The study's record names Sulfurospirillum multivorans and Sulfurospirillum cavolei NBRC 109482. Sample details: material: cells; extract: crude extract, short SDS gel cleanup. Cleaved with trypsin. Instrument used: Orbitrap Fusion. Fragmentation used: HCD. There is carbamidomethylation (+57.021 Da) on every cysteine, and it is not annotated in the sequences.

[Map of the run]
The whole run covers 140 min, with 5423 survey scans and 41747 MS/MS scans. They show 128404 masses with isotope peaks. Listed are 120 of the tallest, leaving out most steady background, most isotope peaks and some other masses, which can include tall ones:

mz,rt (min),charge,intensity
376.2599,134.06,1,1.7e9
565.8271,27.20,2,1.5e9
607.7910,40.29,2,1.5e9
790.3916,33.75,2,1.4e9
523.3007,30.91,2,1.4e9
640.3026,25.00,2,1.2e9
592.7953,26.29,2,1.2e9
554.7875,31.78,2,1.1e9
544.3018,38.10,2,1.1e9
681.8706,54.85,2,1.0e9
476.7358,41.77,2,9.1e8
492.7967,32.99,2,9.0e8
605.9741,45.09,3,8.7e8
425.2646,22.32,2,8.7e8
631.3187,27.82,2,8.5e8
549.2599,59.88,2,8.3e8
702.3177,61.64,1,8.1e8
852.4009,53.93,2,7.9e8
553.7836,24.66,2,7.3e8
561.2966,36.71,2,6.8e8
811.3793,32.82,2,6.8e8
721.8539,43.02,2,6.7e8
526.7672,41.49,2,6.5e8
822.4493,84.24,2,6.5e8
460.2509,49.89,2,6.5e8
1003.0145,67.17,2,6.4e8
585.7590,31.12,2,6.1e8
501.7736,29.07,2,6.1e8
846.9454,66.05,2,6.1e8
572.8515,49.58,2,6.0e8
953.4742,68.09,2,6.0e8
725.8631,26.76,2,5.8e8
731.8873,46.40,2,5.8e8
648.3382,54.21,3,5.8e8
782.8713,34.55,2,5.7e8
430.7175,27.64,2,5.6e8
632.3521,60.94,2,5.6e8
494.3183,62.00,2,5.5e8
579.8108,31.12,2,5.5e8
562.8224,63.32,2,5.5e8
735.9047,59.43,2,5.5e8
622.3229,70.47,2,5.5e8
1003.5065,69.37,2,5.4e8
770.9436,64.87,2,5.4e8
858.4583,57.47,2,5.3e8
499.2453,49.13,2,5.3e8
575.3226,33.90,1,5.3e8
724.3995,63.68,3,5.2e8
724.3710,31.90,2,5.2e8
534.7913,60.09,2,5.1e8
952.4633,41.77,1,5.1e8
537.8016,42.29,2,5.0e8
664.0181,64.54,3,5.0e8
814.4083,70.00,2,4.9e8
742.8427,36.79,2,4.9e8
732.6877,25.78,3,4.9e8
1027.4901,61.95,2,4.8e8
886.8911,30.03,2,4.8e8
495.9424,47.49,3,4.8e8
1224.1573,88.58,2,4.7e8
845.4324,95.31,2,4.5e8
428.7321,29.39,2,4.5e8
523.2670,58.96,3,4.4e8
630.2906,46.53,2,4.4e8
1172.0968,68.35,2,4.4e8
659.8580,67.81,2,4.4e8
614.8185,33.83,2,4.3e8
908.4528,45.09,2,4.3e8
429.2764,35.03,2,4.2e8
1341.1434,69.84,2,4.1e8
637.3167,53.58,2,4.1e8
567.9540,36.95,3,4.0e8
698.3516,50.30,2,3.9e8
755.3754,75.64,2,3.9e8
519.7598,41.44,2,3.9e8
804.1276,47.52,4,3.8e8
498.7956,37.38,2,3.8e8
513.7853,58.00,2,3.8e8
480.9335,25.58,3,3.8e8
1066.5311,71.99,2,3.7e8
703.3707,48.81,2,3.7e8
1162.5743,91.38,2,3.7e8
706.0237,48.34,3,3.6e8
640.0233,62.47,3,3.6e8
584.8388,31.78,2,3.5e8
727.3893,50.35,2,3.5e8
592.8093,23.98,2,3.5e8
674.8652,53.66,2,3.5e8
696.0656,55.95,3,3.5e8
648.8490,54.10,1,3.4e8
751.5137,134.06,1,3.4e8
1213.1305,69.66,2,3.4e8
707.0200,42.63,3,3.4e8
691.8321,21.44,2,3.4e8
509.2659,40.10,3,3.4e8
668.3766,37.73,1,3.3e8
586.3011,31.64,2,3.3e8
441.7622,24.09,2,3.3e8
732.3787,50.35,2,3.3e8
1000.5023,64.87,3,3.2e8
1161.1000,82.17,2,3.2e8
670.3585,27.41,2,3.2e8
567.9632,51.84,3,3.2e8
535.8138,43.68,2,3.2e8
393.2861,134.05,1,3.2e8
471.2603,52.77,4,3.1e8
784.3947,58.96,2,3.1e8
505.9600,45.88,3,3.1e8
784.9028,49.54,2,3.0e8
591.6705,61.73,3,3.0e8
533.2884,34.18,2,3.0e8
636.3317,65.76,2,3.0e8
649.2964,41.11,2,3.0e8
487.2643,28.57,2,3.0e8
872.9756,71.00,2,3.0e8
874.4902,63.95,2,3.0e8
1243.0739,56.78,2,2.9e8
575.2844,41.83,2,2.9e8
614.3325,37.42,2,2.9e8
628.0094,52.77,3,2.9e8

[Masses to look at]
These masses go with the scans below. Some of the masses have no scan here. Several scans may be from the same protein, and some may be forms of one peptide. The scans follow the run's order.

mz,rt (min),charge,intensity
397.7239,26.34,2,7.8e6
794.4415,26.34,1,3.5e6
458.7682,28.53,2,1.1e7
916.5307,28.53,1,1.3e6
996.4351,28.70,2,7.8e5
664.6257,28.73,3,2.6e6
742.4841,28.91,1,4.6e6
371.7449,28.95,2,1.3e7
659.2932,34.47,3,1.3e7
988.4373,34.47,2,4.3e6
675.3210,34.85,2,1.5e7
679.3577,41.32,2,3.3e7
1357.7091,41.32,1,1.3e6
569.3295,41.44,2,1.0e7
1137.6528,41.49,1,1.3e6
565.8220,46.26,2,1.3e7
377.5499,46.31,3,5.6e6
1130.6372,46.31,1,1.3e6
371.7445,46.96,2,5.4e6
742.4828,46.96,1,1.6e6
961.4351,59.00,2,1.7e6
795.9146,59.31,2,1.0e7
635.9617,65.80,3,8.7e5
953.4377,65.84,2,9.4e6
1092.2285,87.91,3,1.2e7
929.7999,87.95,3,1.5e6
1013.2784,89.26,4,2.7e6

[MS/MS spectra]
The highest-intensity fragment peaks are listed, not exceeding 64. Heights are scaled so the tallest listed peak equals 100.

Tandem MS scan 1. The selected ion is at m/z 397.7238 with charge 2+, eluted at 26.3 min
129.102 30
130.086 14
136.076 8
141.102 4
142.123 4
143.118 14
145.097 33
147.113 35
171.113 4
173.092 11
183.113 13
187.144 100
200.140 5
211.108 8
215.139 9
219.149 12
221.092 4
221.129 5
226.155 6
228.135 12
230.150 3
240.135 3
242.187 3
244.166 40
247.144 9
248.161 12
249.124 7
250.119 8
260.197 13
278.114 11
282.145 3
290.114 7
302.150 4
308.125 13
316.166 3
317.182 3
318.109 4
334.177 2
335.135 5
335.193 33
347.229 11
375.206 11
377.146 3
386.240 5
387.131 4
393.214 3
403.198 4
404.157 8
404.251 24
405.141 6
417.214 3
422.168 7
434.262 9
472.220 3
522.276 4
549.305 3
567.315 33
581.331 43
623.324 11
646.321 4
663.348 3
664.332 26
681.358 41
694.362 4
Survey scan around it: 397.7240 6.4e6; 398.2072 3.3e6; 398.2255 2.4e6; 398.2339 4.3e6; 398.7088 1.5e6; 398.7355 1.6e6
First choice: INYGSLK
Match probability: 99%
From: Cell division protein FtsA (ftsA, A0AA86DYH9)
Assigned peaks: 129.102 y1-18 | 130.086 y1-17 | 136.076 immonium Y | 147.113 y1 | 200.140 a2 | 211.108 b2-17 | 228.135 b2 | 242.187 y2-18 | 260.197 y2 | 290.114 int(YGS-18) | 308.125 int(YGS) | 335.135 int(NYG) | 347.229 y3 | 386.240 y4-18 | 404.251 y4 | 422.168 int(NYGS) | 549.305 y5-18 | 567.315 y5 | 663.348 y6-18 | 664.332 y6-17 | 681.358 y6

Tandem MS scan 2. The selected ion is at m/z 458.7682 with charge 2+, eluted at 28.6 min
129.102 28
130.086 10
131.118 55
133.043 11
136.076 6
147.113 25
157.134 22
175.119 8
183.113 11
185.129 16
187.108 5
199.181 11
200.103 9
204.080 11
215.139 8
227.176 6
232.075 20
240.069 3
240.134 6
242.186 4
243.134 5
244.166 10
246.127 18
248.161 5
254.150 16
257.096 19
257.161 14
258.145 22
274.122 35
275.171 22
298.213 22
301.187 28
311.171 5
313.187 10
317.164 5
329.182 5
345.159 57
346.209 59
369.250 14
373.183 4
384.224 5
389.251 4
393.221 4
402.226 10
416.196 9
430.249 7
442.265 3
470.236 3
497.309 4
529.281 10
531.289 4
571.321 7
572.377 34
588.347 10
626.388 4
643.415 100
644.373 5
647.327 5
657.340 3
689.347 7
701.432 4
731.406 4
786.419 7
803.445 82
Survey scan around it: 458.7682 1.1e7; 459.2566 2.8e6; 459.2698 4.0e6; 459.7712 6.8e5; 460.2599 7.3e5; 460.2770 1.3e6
First choice: ICAIIAQK
Match probability: 99%
From: Cell division protein FtsA (ftsA, A0AA86DYH9)
Assigned peaks: 129.102 y1-18 | 130.086 y1-17 | 133.043 immonium C(cam) | 147.113 y1 | 157.134 int(AI-28) | 185.129 int(AI) | 199.181 int(II-28) | 200.103 int(AQ) | 204.080 int(CA-28) | 227.176 int(II) | 232.075 int(CA) | 246.127 a2 | 257.161 y2-18 | 258.145 y2-17 | 274.122 b2 | 275.171 y2 | 298.213 int(AII) | 313.187 int(IAQ) | 317.164 a3 | 329.182 y3-17 | 345.159 b3 | 346.209 y3 | 369.250 int(AIIA) | 402.226 y7^2 | 442.265 y4-17 | 572.377 y5 | 626.388 y6-17 | 643.415 y6 | 786.419 y7-17 | 803.445 y7

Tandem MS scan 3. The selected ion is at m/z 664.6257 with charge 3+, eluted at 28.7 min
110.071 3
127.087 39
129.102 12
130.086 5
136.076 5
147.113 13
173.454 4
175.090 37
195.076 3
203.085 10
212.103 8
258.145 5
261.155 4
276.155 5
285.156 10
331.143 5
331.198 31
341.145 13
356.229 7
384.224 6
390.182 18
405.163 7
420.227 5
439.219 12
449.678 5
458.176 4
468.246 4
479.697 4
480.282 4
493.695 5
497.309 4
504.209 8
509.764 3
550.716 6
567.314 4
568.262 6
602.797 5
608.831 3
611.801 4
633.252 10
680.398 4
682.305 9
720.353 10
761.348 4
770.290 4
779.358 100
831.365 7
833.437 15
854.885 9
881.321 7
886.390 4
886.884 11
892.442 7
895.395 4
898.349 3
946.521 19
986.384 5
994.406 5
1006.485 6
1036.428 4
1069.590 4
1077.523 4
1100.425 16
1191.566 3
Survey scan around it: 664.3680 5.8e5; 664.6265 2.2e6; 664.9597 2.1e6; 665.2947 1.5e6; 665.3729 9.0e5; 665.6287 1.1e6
First choice: AMQM[+15.9949]ADHNANIPNEYEK
Match probability: 99%
From: Cell division protein FtsA (ftsA, A0AA86DYH9)
Assigned peaks: 110.071 immonium H | 129.102 y1-18 | 130.086 y1-17 | 136.076 immonium Y | 147.113 y1 | 175.090 a2 | 203.085 b2 | 212.103 int(PN) | 258.145 y2-18 | 276.155 y2 | 331.143 b3 | 341.145 int(PNE) | 390.182 y6^2 | 439.219 y3 | 458.176 b8^2 | 493.695 b9^2 | 504.209 int(PNEY) | 550.716 b10^2 | 568.262 y4 | 633.252 int(PNEYE) | 682.305 y5 | 761.348 y6-18 | 779.358 y6 | 831.365 y14^2 | 886.390 y15-18^2 | 886.884 y15-17^2 | 892.442 y7 | 895.395 y15^2 | 986.384 b9 | 1006.485 y8 | 1036.428 b10-64 | 1077.523 y9 | 1100.425 b10 | 1191.566 y10
Probable co-eluting peptide: LGNVLITDKDNK (2+, m/z 665.37): 261.155 y2 | 285.156 b3 | 384.224 b4 | 497.309 b5 | 720.353 y6 | 833.437 y7 | 946.521 y8 | 1069.590 b10

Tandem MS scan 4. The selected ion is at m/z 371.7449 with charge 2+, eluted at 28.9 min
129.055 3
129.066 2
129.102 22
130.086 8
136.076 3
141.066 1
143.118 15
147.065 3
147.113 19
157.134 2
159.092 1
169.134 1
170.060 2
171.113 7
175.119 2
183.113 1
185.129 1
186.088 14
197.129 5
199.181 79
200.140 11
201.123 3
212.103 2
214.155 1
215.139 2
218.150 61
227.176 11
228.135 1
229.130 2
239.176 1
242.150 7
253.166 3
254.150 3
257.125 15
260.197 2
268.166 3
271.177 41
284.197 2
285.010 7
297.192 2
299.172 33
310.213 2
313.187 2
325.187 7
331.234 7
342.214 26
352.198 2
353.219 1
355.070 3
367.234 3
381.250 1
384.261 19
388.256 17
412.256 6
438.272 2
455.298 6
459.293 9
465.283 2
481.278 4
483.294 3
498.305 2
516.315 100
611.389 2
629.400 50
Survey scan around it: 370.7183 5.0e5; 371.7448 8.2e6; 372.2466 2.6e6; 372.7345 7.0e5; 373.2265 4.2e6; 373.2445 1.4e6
First choice: ILGAGIAK
Match probability: 99%
From: Cell division protein FtsA (ftsA, A0AA86DYH9)
Assigned peaks: 129.066 int(GA) | 129.102 y1-18 | 130.086 y1-17 | 143.118 int(LG-28) | 147.113 y1 | 157.134 int(IA-28) | 171.113 int(LG) | 185.129 int(IA) | 186.088 int(GAG) | 199.181 a2 | 200.140 y2-18 | 201.123 y2-17 | 218.150 y2 | 227.176 b2 | 242.150 int(LGA) | 284.197 b3 | 299.172 int(LGAG) | 313.187 int(AGIA) | 331.234 y3 | 384.261 a5 | 388.256 y4 | 412.256 b5 | 459.293 y5 | 516.315 y6 | 629.400 y7

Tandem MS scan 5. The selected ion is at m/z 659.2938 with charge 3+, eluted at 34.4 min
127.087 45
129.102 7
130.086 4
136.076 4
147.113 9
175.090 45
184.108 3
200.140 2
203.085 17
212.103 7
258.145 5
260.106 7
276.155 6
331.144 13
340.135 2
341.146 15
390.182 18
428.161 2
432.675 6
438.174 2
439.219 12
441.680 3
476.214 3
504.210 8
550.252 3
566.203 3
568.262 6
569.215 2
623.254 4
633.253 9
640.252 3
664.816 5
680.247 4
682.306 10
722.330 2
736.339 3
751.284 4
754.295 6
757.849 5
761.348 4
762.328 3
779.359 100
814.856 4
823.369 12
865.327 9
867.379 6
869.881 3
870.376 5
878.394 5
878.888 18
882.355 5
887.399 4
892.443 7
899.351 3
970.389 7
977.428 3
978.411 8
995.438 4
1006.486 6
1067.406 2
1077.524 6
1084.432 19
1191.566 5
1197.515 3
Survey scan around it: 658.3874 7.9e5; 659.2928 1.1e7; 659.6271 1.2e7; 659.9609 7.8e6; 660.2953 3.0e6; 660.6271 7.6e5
Against scan 3, the neutral mass is about 16.00 Da lighter. Recurring here: that scan's y4, y5, y6, y6^2, y7, y8, y9 and y10. Shifted by that mass, divided by the ion's charge: that scan's b9 to 970.389, b10 to 1084.432, y14^2 to 823.369, y15^2 to 887.399.
First choice: AMQMADHNANIPNEYEK
Match probability: 99%
From: Cell division protein FtsA (ftsA, A0AA86DYH9)
Assigned peaks: 129.102 y1-18 | 130.086 y1-17 | 136.076 immonium Y | 147.113 y1 | 175.090 a2 | 184.108 int(PN-28) | 203.085 b2 | 212.103 int(PN) | 258.145 y2-18 | 260.106 int(MQ) | 276.155 y2 | 331.144 b3 | 341.146 int(PNE) | 390.182 y6^2 | 438.174 int(ADHN) | 439.219 y3 | 504.210 int(PNEY) | 550.252 y4-18 | 568.262 y4 | 633.253 int(PNEYE) | 664.816 y11^2 | 682.306 y5 | 722.330 y12^2 | 757.849 y13^2 | 761.348 y6-18 | 762.328 y6-17 | 779.359 y6 | 814.856 y14-17^2 | 823.369 y14^2 | 878.394 y15-18^2 | 878.888 y15-17^2 | 887.399 y15^2 | 892.443 y7 | 899.351 b8 | 970.389 b9 | 1006.486 y8 | 1067.406 b10-17 | 1077.524 y9 | 1084.432 b10 | 1191.566 y10 | 1197.515 b11

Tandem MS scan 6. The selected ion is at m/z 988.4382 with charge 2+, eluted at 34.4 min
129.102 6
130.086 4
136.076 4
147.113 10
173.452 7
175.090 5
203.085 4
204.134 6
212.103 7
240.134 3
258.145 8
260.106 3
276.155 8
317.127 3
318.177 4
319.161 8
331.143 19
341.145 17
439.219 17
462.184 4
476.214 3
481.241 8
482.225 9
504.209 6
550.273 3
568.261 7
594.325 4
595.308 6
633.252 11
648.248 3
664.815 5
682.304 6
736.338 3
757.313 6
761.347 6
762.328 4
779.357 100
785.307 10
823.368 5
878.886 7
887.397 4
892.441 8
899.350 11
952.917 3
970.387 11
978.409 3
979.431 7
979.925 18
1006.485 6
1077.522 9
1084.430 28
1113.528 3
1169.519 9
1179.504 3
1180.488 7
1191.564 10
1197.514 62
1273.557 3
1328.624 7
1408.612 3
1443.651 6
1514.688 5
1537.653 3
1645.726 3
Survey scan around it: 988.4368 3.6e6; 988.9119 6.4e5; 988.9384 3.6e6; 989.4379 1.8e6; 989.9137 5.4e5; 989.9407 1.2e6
Same neutral mass as scan 5, in a different charge state and at about the same time. Shared peaks include scan 5's y6, y7, y8, y9, y10, y11^2, y14^2 and y15^2.
First choice: AMQMADHNANIPNEYEK
Match probability: 99%
From: Cell division protein FtsA (ftsA, A0AA86DYH9)
Assigned peaks: 129.102 y1-18 | 130.086 y1-17 | 136.076 immonium Y | 147.113 y1 | 175.090 a2 | 203.085 b2 | 212.103 int(PN) | 258.145 y2-18 | 260.106 int(MQ) | 276.155 y2 | 331.143 b3 | 341.145 int(PNE) | 439.219 y3 | 462.184 b4 | 504.209 int(PNEY) | 568.261 y4 | 633.252 int(PNEYE) | 648.248 b6 | 664.815 y11^2 | 682.304 y5 | 757.313 a7 | 761.347 y6-18 | 762.328 y6-17 | 779.357 y6 | 785.307 b7 | 823.368 y14^2 | 878.886 y15-17^2 | 887.397 y15^2 | 892.441 y7 | 899.350 b8 | 952.917 y16^2 | 970.387 b9 | 979.431 prec-18^2 | 979.925 prec-17^2 | 1006.485 y8 | 1077.522 y9 | 1084.430 b10 | 1169.519 a11 | 1179.504 b11-18 | 1180.488 b11-17 | 1191.564 y10 | 1197.514 b11 | 1328.624 y11 | 1408.612 b13 | 1443.651 y12 | 1514.688 y13 | 1537.653 b14 | 1645.726 y14

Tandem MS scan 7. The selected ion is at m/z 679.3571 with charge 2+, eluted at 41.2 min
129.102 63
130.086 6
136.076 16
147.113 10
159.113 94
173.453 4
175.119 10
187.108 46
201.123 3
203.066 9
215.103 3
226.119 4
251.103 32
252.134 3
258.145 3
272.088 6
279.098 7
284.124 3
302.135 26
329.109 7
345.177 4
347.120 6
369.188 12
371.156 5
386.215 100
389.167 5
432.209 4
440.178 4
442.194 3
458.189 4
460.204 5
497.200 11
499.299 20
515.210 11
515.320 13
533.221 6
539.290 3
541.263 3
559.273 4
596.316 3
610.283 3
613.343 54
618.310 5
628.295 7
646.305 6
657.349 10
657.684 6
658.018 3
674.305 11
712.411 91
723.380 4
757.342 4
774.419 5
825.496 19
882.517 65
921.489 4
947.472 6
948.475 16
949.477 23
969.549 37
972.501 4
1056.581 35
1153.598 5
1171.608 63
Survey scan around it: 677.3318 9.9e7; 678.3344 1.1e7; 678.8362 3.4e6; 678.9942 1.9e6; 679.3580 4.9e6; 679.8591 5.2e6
First choice: SVDSSGIVNIPNR
Match probability: 99%
From: Cell division protein FtsA (ftsA, A0AA86DYH9)
Assigned peaks: 159.113 a2 | 175.119 y1 | 187.108 b2 | 203.066 int(DS) | 215.103 int(VD) | 258.145 int(SGI) | 284.124 b3-18 | 302.135 b3 | 345.177 int(SSGI) | 347.120 int(DSSG) | 369.188 y3-17 | 371.156 b4-18 | 386.215 y3 | 389.167 b4 | 458.189 b5-18 | 499.299 y4 | 515.210 b6-18 | 533.221 b6 | 596.316 y5-17 | 613.343 y5 | 618.310 a7 | 628.295 b7-18 | 646.305 b7 | 712.411 y6 | 825.496 y7 | 882.517 y8 | 969.549 y9 | 972.501 b10 | 1056.581 y10 | 1153.598 y11-18 | 1171.608 y11

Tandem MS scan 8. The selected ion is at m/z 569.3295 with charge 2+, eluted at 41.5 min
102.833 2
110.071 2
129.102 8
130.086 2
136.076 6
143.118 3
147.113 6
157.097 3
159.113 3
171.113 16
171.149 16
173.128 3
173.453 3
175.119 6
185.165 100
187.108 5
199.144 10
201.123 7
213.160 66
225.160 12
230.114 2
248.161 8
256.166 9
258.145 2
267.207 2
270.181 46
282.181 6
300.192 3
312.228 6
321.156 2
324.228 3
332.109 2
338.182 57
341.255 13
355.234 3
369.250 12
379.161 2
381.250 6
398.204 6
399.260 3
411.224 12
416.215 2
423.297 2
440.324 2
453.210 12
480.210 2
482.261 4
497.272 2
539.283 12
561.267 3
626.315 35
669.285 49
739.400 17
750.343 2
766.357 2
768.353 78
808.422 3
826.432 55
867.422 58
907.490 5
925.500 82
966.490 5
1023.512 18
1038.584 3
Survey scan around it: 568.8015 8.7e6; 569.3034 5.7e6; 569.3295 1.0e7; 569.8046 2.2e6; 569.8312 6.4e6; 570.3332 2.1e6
First choice: VIVSISGAYTK
Match probability: 99%
From: Cell division protein FtsA (ftsA, A0AA86DYH9)
Assigned peaks: 129.102 y1-18 | 130.086 y1-17 | 136.076 immonium Y | 147.113 y1 | 159.113 int(VS-28) | 173.128 int(SI-28) | 185.165 a2 | 187.108 int(VS) | 201.123 int(SI) | 213.160 b2 | 248.161 y2 | 258.145 int(ISG) | 282.181 int(IVS-18) | 300.192 int(IVS) | 312.228 b3 | 379.161 int(SGAY) | 381.250 b4-18 | 399.260 b4 | 411.224 y3 | 482.261 y4 | 539.283 y5 | 626.315 y6 | 739.400 y7 | 808.422 y8-18 | 826.432 y8 | 907.490 y9-18 | 925.500 y9 | 1038.584 y10
Probable co-eluting peptide: LGVVVTDDYR (2+, m/z 568.80): 171.113 b2 | 175.119 y1 | 270.181 b3 | 338.182 y2 | 369.250 b4 | 453.210 y3 | 669.285 y5 | 768.353 y6 | 867.422 y7 | 966.490 y8 | 1023.512 y9

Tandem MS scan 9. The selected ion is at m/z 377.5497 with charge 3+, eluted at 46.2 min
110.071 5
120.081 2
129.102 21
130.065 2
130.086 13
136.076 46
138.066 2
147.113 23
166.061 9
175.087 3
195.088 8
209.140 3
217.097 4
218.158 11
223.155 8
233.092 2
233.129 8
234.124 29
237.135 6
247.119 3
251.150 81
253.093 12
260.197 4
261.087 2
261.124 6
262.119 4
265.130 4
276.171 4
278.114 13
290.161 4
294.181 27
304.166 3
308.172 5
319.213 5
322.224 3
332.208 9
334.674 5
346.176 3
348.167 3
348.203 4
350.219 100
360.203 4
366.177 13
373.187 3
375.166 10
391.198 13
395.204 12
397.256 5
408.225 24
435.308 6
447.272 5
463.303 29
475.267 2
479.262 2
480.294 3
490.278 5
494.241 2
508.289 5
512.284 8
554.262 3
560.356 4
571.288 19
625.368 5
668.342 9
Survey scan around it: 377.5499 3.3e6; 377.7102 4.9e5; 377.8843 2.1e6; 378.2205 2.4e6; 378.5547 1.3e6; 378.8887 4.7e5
First choice: LHVLPYNFK
Match probability: 99%
From: Cell division protein FtsA (ftsA, A0AA86DYH9)
Assigned peaks: 110.071 immonium H | 120.081 immonium F | 129.102 y1-18 | 130.086 y1-17 | 136.076 immonium Y | 147.113 y1 | 209.140 int(HV-28) | 223.155 a2 | 233.129 int(PY-28) | 234.124 int(NF-28) | 237.135 int(HV) | 251.150 b2 | 261.124 int(PY) | 262.119 int(NF) | 276.171 y2-18 | 278.114 int(YN) | 294.181 y2 | 322.224 a3 | 332.208 b3-18 | 334.674 y5^2 | 350.219 b3 | 375.166 int(PYN) | 391.198 y3-17 | 408.225 y3 | 435.308 a4 | 447.272 int(HVLP) | 463.303 b4 | 554.262 y4-17 | 560.356 b5 | 571.288 y4 | 668.342 y5

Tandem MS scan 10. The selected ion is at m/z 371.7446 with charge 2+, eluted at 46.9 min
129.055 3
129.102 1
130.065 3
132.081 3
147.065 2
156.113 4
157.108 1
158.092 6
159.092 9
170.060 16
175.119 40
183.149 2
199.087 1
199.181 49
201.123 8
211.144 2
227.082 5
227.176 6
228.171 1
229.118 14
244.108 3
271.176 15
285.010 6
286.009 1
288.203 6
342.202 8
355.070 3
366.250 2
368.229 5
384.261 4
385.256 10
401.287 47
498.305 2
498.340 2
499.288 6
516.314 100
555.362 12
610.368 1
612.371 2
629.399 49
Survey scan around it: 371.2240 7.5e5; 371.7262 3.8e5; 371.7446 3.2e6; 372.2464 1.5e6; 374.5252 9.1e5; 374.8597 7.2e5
Same precursor as scan 4, but 18 min later. Recurring here: scan 4's b2, y6 and y7.
First choice: ILGAGIAK
Match probability: 85%
From: Cell division protein FtsA (ftsA, A0AA86DYH9)
Assigned peaks: 129.102 y1-18 | 199.181 a2 | 201.123 y2-17 | 227.176 b2 | 499.288 y6-17 | 516.314 y6 | 612.371 y7-17 | 629.399 y7

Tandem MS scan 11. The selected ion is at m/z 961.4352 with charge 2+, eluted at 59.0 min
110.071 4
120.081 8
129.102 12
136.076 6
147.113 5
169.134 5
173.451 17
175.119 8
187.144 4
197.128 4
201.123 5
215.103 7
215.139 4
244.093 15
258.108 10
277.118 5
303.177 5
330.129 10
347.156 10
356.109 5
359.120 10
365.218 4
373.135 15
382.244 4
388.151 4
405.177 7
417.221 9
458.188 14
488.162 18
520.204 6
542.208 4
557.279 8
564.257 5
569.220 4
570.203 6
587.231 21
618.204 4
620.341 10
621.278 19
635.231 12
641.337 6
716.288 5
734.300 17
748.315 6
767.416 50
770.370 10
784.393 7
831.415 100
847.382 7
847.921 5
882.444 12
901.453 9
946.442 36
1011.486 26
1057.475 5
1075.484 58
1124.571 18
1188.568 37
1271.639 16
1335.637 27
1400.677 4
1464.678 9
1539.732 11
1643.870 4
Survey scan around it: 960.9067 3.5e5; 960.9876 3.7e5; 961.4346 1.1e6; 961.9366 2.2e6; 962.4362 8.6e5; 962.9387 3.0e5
First choice: VDDQEFIEDPLGM[+15.9949]NGAR
Match probability: 99%
From: Cell division protein FtsA (ftsA, A0AA86DYH9)
Assigned peaks: 120.081 immonium F | 175.119 y1 | 215.103 b2 | 244.093 int(DQ) | 258.108 int(QE) | 277.118 int(EF) | 303.177 y3 | 330.129 b3 | 359.120 int(DDQ) | 373.135 int(DQE) | 405.177 int(QEF) | 417.221 y4 | 458.188 b4 | 488.162 int(DDQE) | 520.204 int(DQEF) | 557.279 y6-64 | 564.257 y5 | 569.220 b5-18 | 570.203 b5-17 | 587.231 b5 | 621.278 y6 | 716.288 b6-18 | 734.300 b6 | 767.416 y8-64 | 831.415 y8 | 847.382 b7 | 882.444 y9-64 | 946.442 y9 | 1011.486 y10-64 | 1057.475 y10-18 | 1075.484 y10 | 1124.571 y11-64 | 1188.568 y11 | 1271.639 y12-64 | 1335.637 y12 | 1400.677 y13-64 | 1464.678 y13

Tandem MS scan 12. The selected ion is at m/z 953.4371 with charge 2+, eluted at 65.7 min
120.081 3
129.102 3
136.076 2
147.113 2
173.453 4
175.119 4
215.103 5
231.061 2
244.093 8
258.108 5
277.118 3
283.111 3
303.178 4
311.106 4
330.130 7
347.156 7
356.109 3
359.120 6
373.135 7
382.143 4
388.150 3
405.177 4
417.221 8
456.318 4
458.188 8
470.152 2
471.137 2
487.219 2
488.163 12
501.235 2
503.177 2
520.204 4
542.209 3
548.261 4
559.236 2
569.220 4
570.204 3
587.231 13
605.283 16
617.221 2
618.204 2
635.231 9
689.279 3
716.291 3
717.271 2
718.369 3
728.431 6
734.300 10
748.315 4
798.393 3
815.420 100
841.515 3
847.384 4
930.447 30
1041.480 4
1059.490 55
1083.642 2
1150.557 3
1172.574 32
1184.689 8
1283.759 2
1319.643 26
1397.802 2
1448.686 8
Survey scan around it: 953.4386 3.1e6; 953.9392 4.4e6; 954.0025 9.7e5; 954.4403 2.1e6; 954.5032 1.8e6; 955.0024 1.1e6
Relative to scan 11, the neutral mass is about 16.00 Da lighter. The peaks in common include scan 11's b3, b4, b5, b6, b7, y1, y3 and y4. Shifted by that mass: that scan's y5 to 548.261, y6 to 605.283, y8 to 815.420, y9 to 930.447, y10 to 1059.490.
First choice: VDDQEFIEDPLGMNGAR
Match probability: 99%
From: Cell division protein FtsA (ftsA, A0AA86DYH9)
Assigned peaks: 120.081 immonium F | 175.119 y1 | 215.103 b2 | 231.061 int(DD) | 244.093 int(DQ) | 258.108 int(QE) | 277.118 int(EF) | 303.178 y3 | 330.130 b3 | 359.120 int(DDQ) | 373.135 int(DQE) | 405.177 int(QEF) | 417.221 y4 | 458.188 b4 | 488.163 int(DDQE) | 520.204 int(DQEF) | 548.261 y5 | 559.236 a5 | 569.220 b5-18 | 570.204 b5-17 | 587.231 b5 | 605.283 y6 | 716.291 b6-18 | 717.271 b6-17 | 718.369 y7 | 734.300 b6 | 798.393 y8-17 | 815.420 y8 | 847.384 b7 | 930.447 y9 | 1041.480 y10-18 | 1059.490 y10 | 1172.574 y11 | 1319.643 y12 | 1448.686 y13
Probable co-eluting peptide: M[+15.9949]YAQNVTELIGNTPLVK (2+, m/z 954.00): 147.113 y1 | 311.106 b2 | 382.143 b3 | 456.318 y4 | 728.431 y7 | 841.515 y8 | 1083.642 y10 | 1184.689 y11 | 1283.759 y12 | 1397.802 y13

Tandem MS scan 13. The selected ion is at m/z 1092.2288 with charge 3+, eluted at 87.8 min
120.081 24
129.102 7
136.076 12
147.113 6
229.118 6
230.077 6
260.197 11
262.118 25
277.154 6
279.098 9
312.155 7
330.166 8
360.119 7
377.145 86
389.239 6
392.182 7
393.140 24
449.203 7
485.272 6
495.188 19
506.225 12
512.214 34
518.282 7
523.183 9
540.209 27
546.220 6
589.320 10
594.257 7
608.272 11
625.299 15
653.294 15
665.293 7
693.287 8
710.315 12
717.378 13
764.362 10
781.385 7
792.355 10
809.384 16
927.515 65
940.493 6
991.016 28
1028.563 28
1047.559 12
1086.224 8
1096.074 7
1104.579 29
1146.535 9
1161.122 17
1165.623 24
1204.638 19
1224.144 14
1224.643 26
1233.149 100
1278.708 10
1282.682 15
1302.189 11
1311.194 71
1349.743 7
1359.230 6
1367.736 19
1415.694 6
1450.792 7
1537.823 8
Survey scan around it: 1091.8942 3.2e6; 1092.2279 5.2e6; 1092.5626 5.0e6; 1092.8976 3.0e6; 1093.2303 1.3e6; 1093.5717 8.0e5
First choice: FNDYLGVGSLNITNDLSTALHTPLGAAEEIK with an M+1 precursor
Match probability: 99%
From: Cell division protein FtsA (ftsA, A0AA86DYH9)
Assigned peaks: 120.081 immonium F | 129.102 y1-18 | 136.076 immonium Y | 147.113 y1 | 229.118 int(DL) | 230.077 int(ND) | 260.197 y2 | 262.118 b2 | 277.154 int(YL) | 279.098 int(DY) | 360.119 b3-17 | 377.145 b3 | 389.239 y3 | 392.182 int(DYL) | 393.140 int(NDY) | 449.203 int(DYLG) | 506.225 int(NDYL) | 512.214 a4 | 518.282 y4 | 523.183 b4-17 | 540.209 b4 | 589.320 y5 | 625.299 a5 | 653.294 b5 | 693.287 b6-17 | 710.315 b6 | 717.378 y7 | 781.385 a7 | 792.355 b7-17 | 809.384 b7 | 927.515 y9 | 940.493 y18^2 | 991.016 y19^2 | 1028.563 y10 | 1047.559 y20^2 | 1086.224 prec-17^3 | 1096.074 y21-17^2 | 1104.579 y21^2 | 1161.122 y22^2 | 1165.623 y11 | 1204.638 y23^2 | 1224.144 y24-18^2 | 1224.643 y24-17^2 | 1233.149 y24^2 | 1278.708 y12 | 1282.682 y25^2 | 1302.189 y26-18^2 | 1311.194 y26^2 | 1349.743 y13 | 1359.230 y27-17^2 | 1367.736 y27^2 | 1450.792 y14 | 1537.823 y15

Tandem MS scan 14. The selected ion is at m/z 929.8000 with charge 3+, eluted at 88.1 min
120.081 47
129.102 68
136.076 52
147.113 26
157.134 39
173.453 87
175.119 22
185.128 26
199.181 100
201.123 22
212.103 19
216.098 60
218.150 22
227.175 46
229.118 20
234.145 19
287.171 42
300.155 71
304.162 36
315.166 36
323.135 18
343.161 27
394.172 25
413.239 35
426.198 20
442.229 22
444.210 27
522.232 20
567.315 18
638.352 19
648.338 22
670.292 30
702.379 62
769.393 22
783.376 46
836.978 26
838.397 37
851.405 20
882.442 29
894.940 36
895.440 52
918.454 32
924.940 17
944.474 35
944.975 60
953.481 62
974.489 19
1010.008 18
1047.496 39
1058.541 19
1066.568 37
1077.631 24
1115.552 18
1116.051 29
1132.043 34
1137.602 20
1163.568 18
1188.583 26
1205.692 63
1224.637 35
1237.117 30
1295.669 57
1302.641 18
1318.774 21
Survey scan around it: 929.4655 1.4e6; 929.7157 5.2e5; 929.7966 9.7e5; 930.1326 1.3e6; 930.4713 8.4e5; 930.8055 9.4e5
First choice: SAGVEIDNIVLGCYASAIAVLNHDER with an M+1 precursor
Match probability: 95%
From: Cell division protein FtsA (ftsA, A0AA86DYH9)
Assigned peaks: 136.076 immonium Y | 175.119 y1 | 216.098 b3 | 287.171 a4 | 304.162 y2 | 315.166 b4 | 343.161 int(IDN) | 426.198 b5-18 | 442.229 int(DNIV) | 444.210 b5 | 648.338 y12^2 | 670.292 y5 | 783.376 y6 | 838.397 y15^2 | 882.442 y7 | 894.940 y16^2 | 895.440 y16^2+i | 944.474 y17^2 | 944.975 y17^2+i | 953.481 y8 | 1066.568 y9 | 1115.552 y20^2 | 1116.051 y20^2+i | 1137.602 y10 | 1224.637 y11 | 1295.669 y12

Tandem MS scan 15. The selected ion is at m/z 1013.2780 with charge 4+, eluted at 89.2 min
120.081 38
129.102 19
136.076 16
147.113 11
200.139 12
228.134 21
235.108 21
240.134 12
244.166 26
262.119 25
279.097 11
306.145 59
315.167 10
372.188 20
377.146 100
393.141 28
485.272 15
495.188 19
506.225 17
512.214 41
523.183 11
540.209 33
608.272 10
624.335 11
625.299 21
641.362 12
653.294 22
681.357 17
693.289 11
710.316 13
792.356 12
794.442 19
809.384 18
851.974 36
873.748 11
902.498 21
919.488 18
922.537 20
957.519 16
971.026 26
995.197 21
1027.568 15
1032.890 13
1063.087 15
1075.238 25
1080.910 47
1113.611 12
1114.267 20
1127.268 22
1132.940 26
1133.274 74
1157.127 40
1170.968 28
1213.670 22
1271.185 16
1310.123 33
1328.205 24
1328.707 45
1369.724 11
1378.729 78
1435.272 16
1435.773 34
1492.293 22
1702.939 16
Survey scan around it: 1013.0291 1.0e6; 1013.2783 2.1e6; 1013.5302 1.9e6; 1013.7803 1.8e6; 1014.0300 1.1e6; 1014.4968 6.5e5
First choice: FNDYLGVGSLNITNDLSTALHTPLGAAEEIKINYGSLK with an M+1 precursor
Match probability: 98%
From: Cell division protein FtsA (ftsA, A0AA86DYH9)
Assigned peaks: 120.081 immonium F | 129.102 y1-18 | 136.076 immonium Y | 147.113 y1 | 200.139 int(LN-28) | 228.134 int(LN) | 262.119 b2 | 279.097 int(DY) | 315.167 int(SLN) | 372.188 int(GSLN) | 377.146 b3 | 393.141 int(NDY) | 506.225 int(NDYL) | 512.214 a4 | 523.183 b4-17 | 540.209 b4 | 625.299 a5 | 653.294 b5 | 681.357 y6 | 693.289 b6-17 | 710.316 b6 | 792.356 b7-17 | 794.442 y7 | 809.384 b7 | 851.974 y16^2 | 902.498 y17^2 | 919.488 y26^3 | 922.537 y8 | 971.026 y18^2 | 995.197 y28^3 | 1027.568 y19^2 | 1032.890 y29^3 | 1063.087 y20^2 | 1080.910 y31^3 | 1113.611 y21^2 | 1132.940 y33^3 | 1133.274 y33^3+i | 1157.127 y22^2 | 1213.670 y23^2 | 1271.185 y24^2 | 1328.205 y25^2 | 1328.707 y25^2+i | 1369.724 y26-18^2 | 1378.729 y26^2 | 1435.272 y27^2 | 1435.773 y13 | 1492.293 y28^2 | 1702.939 y16

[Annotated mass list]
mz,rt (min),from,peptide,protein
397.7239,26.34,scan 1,INYGSLK,ftsA
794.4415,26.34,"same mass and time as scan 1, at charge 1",INYGSLK,ftsA
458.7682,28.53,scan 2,ICAIIAQK,ftsA
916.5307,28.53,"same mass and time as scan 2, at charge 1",ICAIIAQK,ftsA
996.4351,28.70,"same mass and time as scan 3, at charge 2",AMQM[+15.9949]ADHNANIPNEYEK,ftsA
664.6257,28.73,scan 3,AMQM[+15.9949]ADHNANIPNEYEK,ftsA
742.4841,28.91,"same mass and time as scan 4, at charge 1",ILGAGIAK,ftsA
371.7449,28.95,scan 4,ILGAGIAK,ftsA
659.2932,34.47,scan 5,AMQMADHNANIPNEYEK,ftsA
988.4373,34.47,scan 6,AMQMADHNANIPNEYEK,ftsA
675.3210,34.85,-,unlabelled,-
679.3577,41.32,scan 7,SVDSSGIVNIPNR,ftsA
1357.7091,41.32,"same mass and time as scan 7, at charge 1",SVDSSGIVNIPNR,ftsA
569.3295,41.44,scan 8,VIVSISGAYTK,ftsA
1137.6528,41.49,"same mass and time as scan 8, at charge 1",VIVSISGAYTK,ftsA
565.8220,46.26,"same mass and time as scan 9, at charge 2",LHVLPYNFK,ftsA
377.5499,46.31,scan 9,LHVLPYNFK,ftsA
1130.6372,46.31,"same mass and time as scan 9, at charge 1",LHVLPYNFK,ftsA
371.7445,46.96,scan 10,ILGAGIAK,ftsA
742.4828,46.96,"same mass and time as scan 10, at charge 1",ILGAGIAK,ftsA
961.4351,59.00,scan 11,VDDQEFIEDPLGM[+15.9949]NGAR,ftsA
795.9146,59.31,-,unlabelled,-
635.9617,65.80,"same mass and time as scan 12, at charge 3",VDDQEFIEDPLGMNGAR,ftsA
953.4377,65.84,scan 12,VDDQEFIEDPLGMNGAR,ftsA
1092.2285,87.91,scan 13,FNDYLGVGSLNITNDLSTALHTPLGAAEEIK with an M+1 precursor,ftsA
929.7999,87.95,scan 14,SAGVEIDNIVLGCYASAIAVLNHDER with an M+1 precursor,ftsA
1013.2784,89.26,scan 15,FNDYLGVGSLNITNDLSTALHTPLGAAEEIKINYGSLK with an M+1 precursor,ftsA

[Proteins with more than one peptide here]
- Scans 1, 2, 3, 4, 5, 6, 7, 8, 9, 10, 11, 12, 13, 14 and 15: 11 peptides of Cell division protein FtsA (ftsA, A0AA86DYH9). These scans cover residues 15-22, 30-37, 74-97, 107-149, 173-198 and 224-261 of its 458 residues.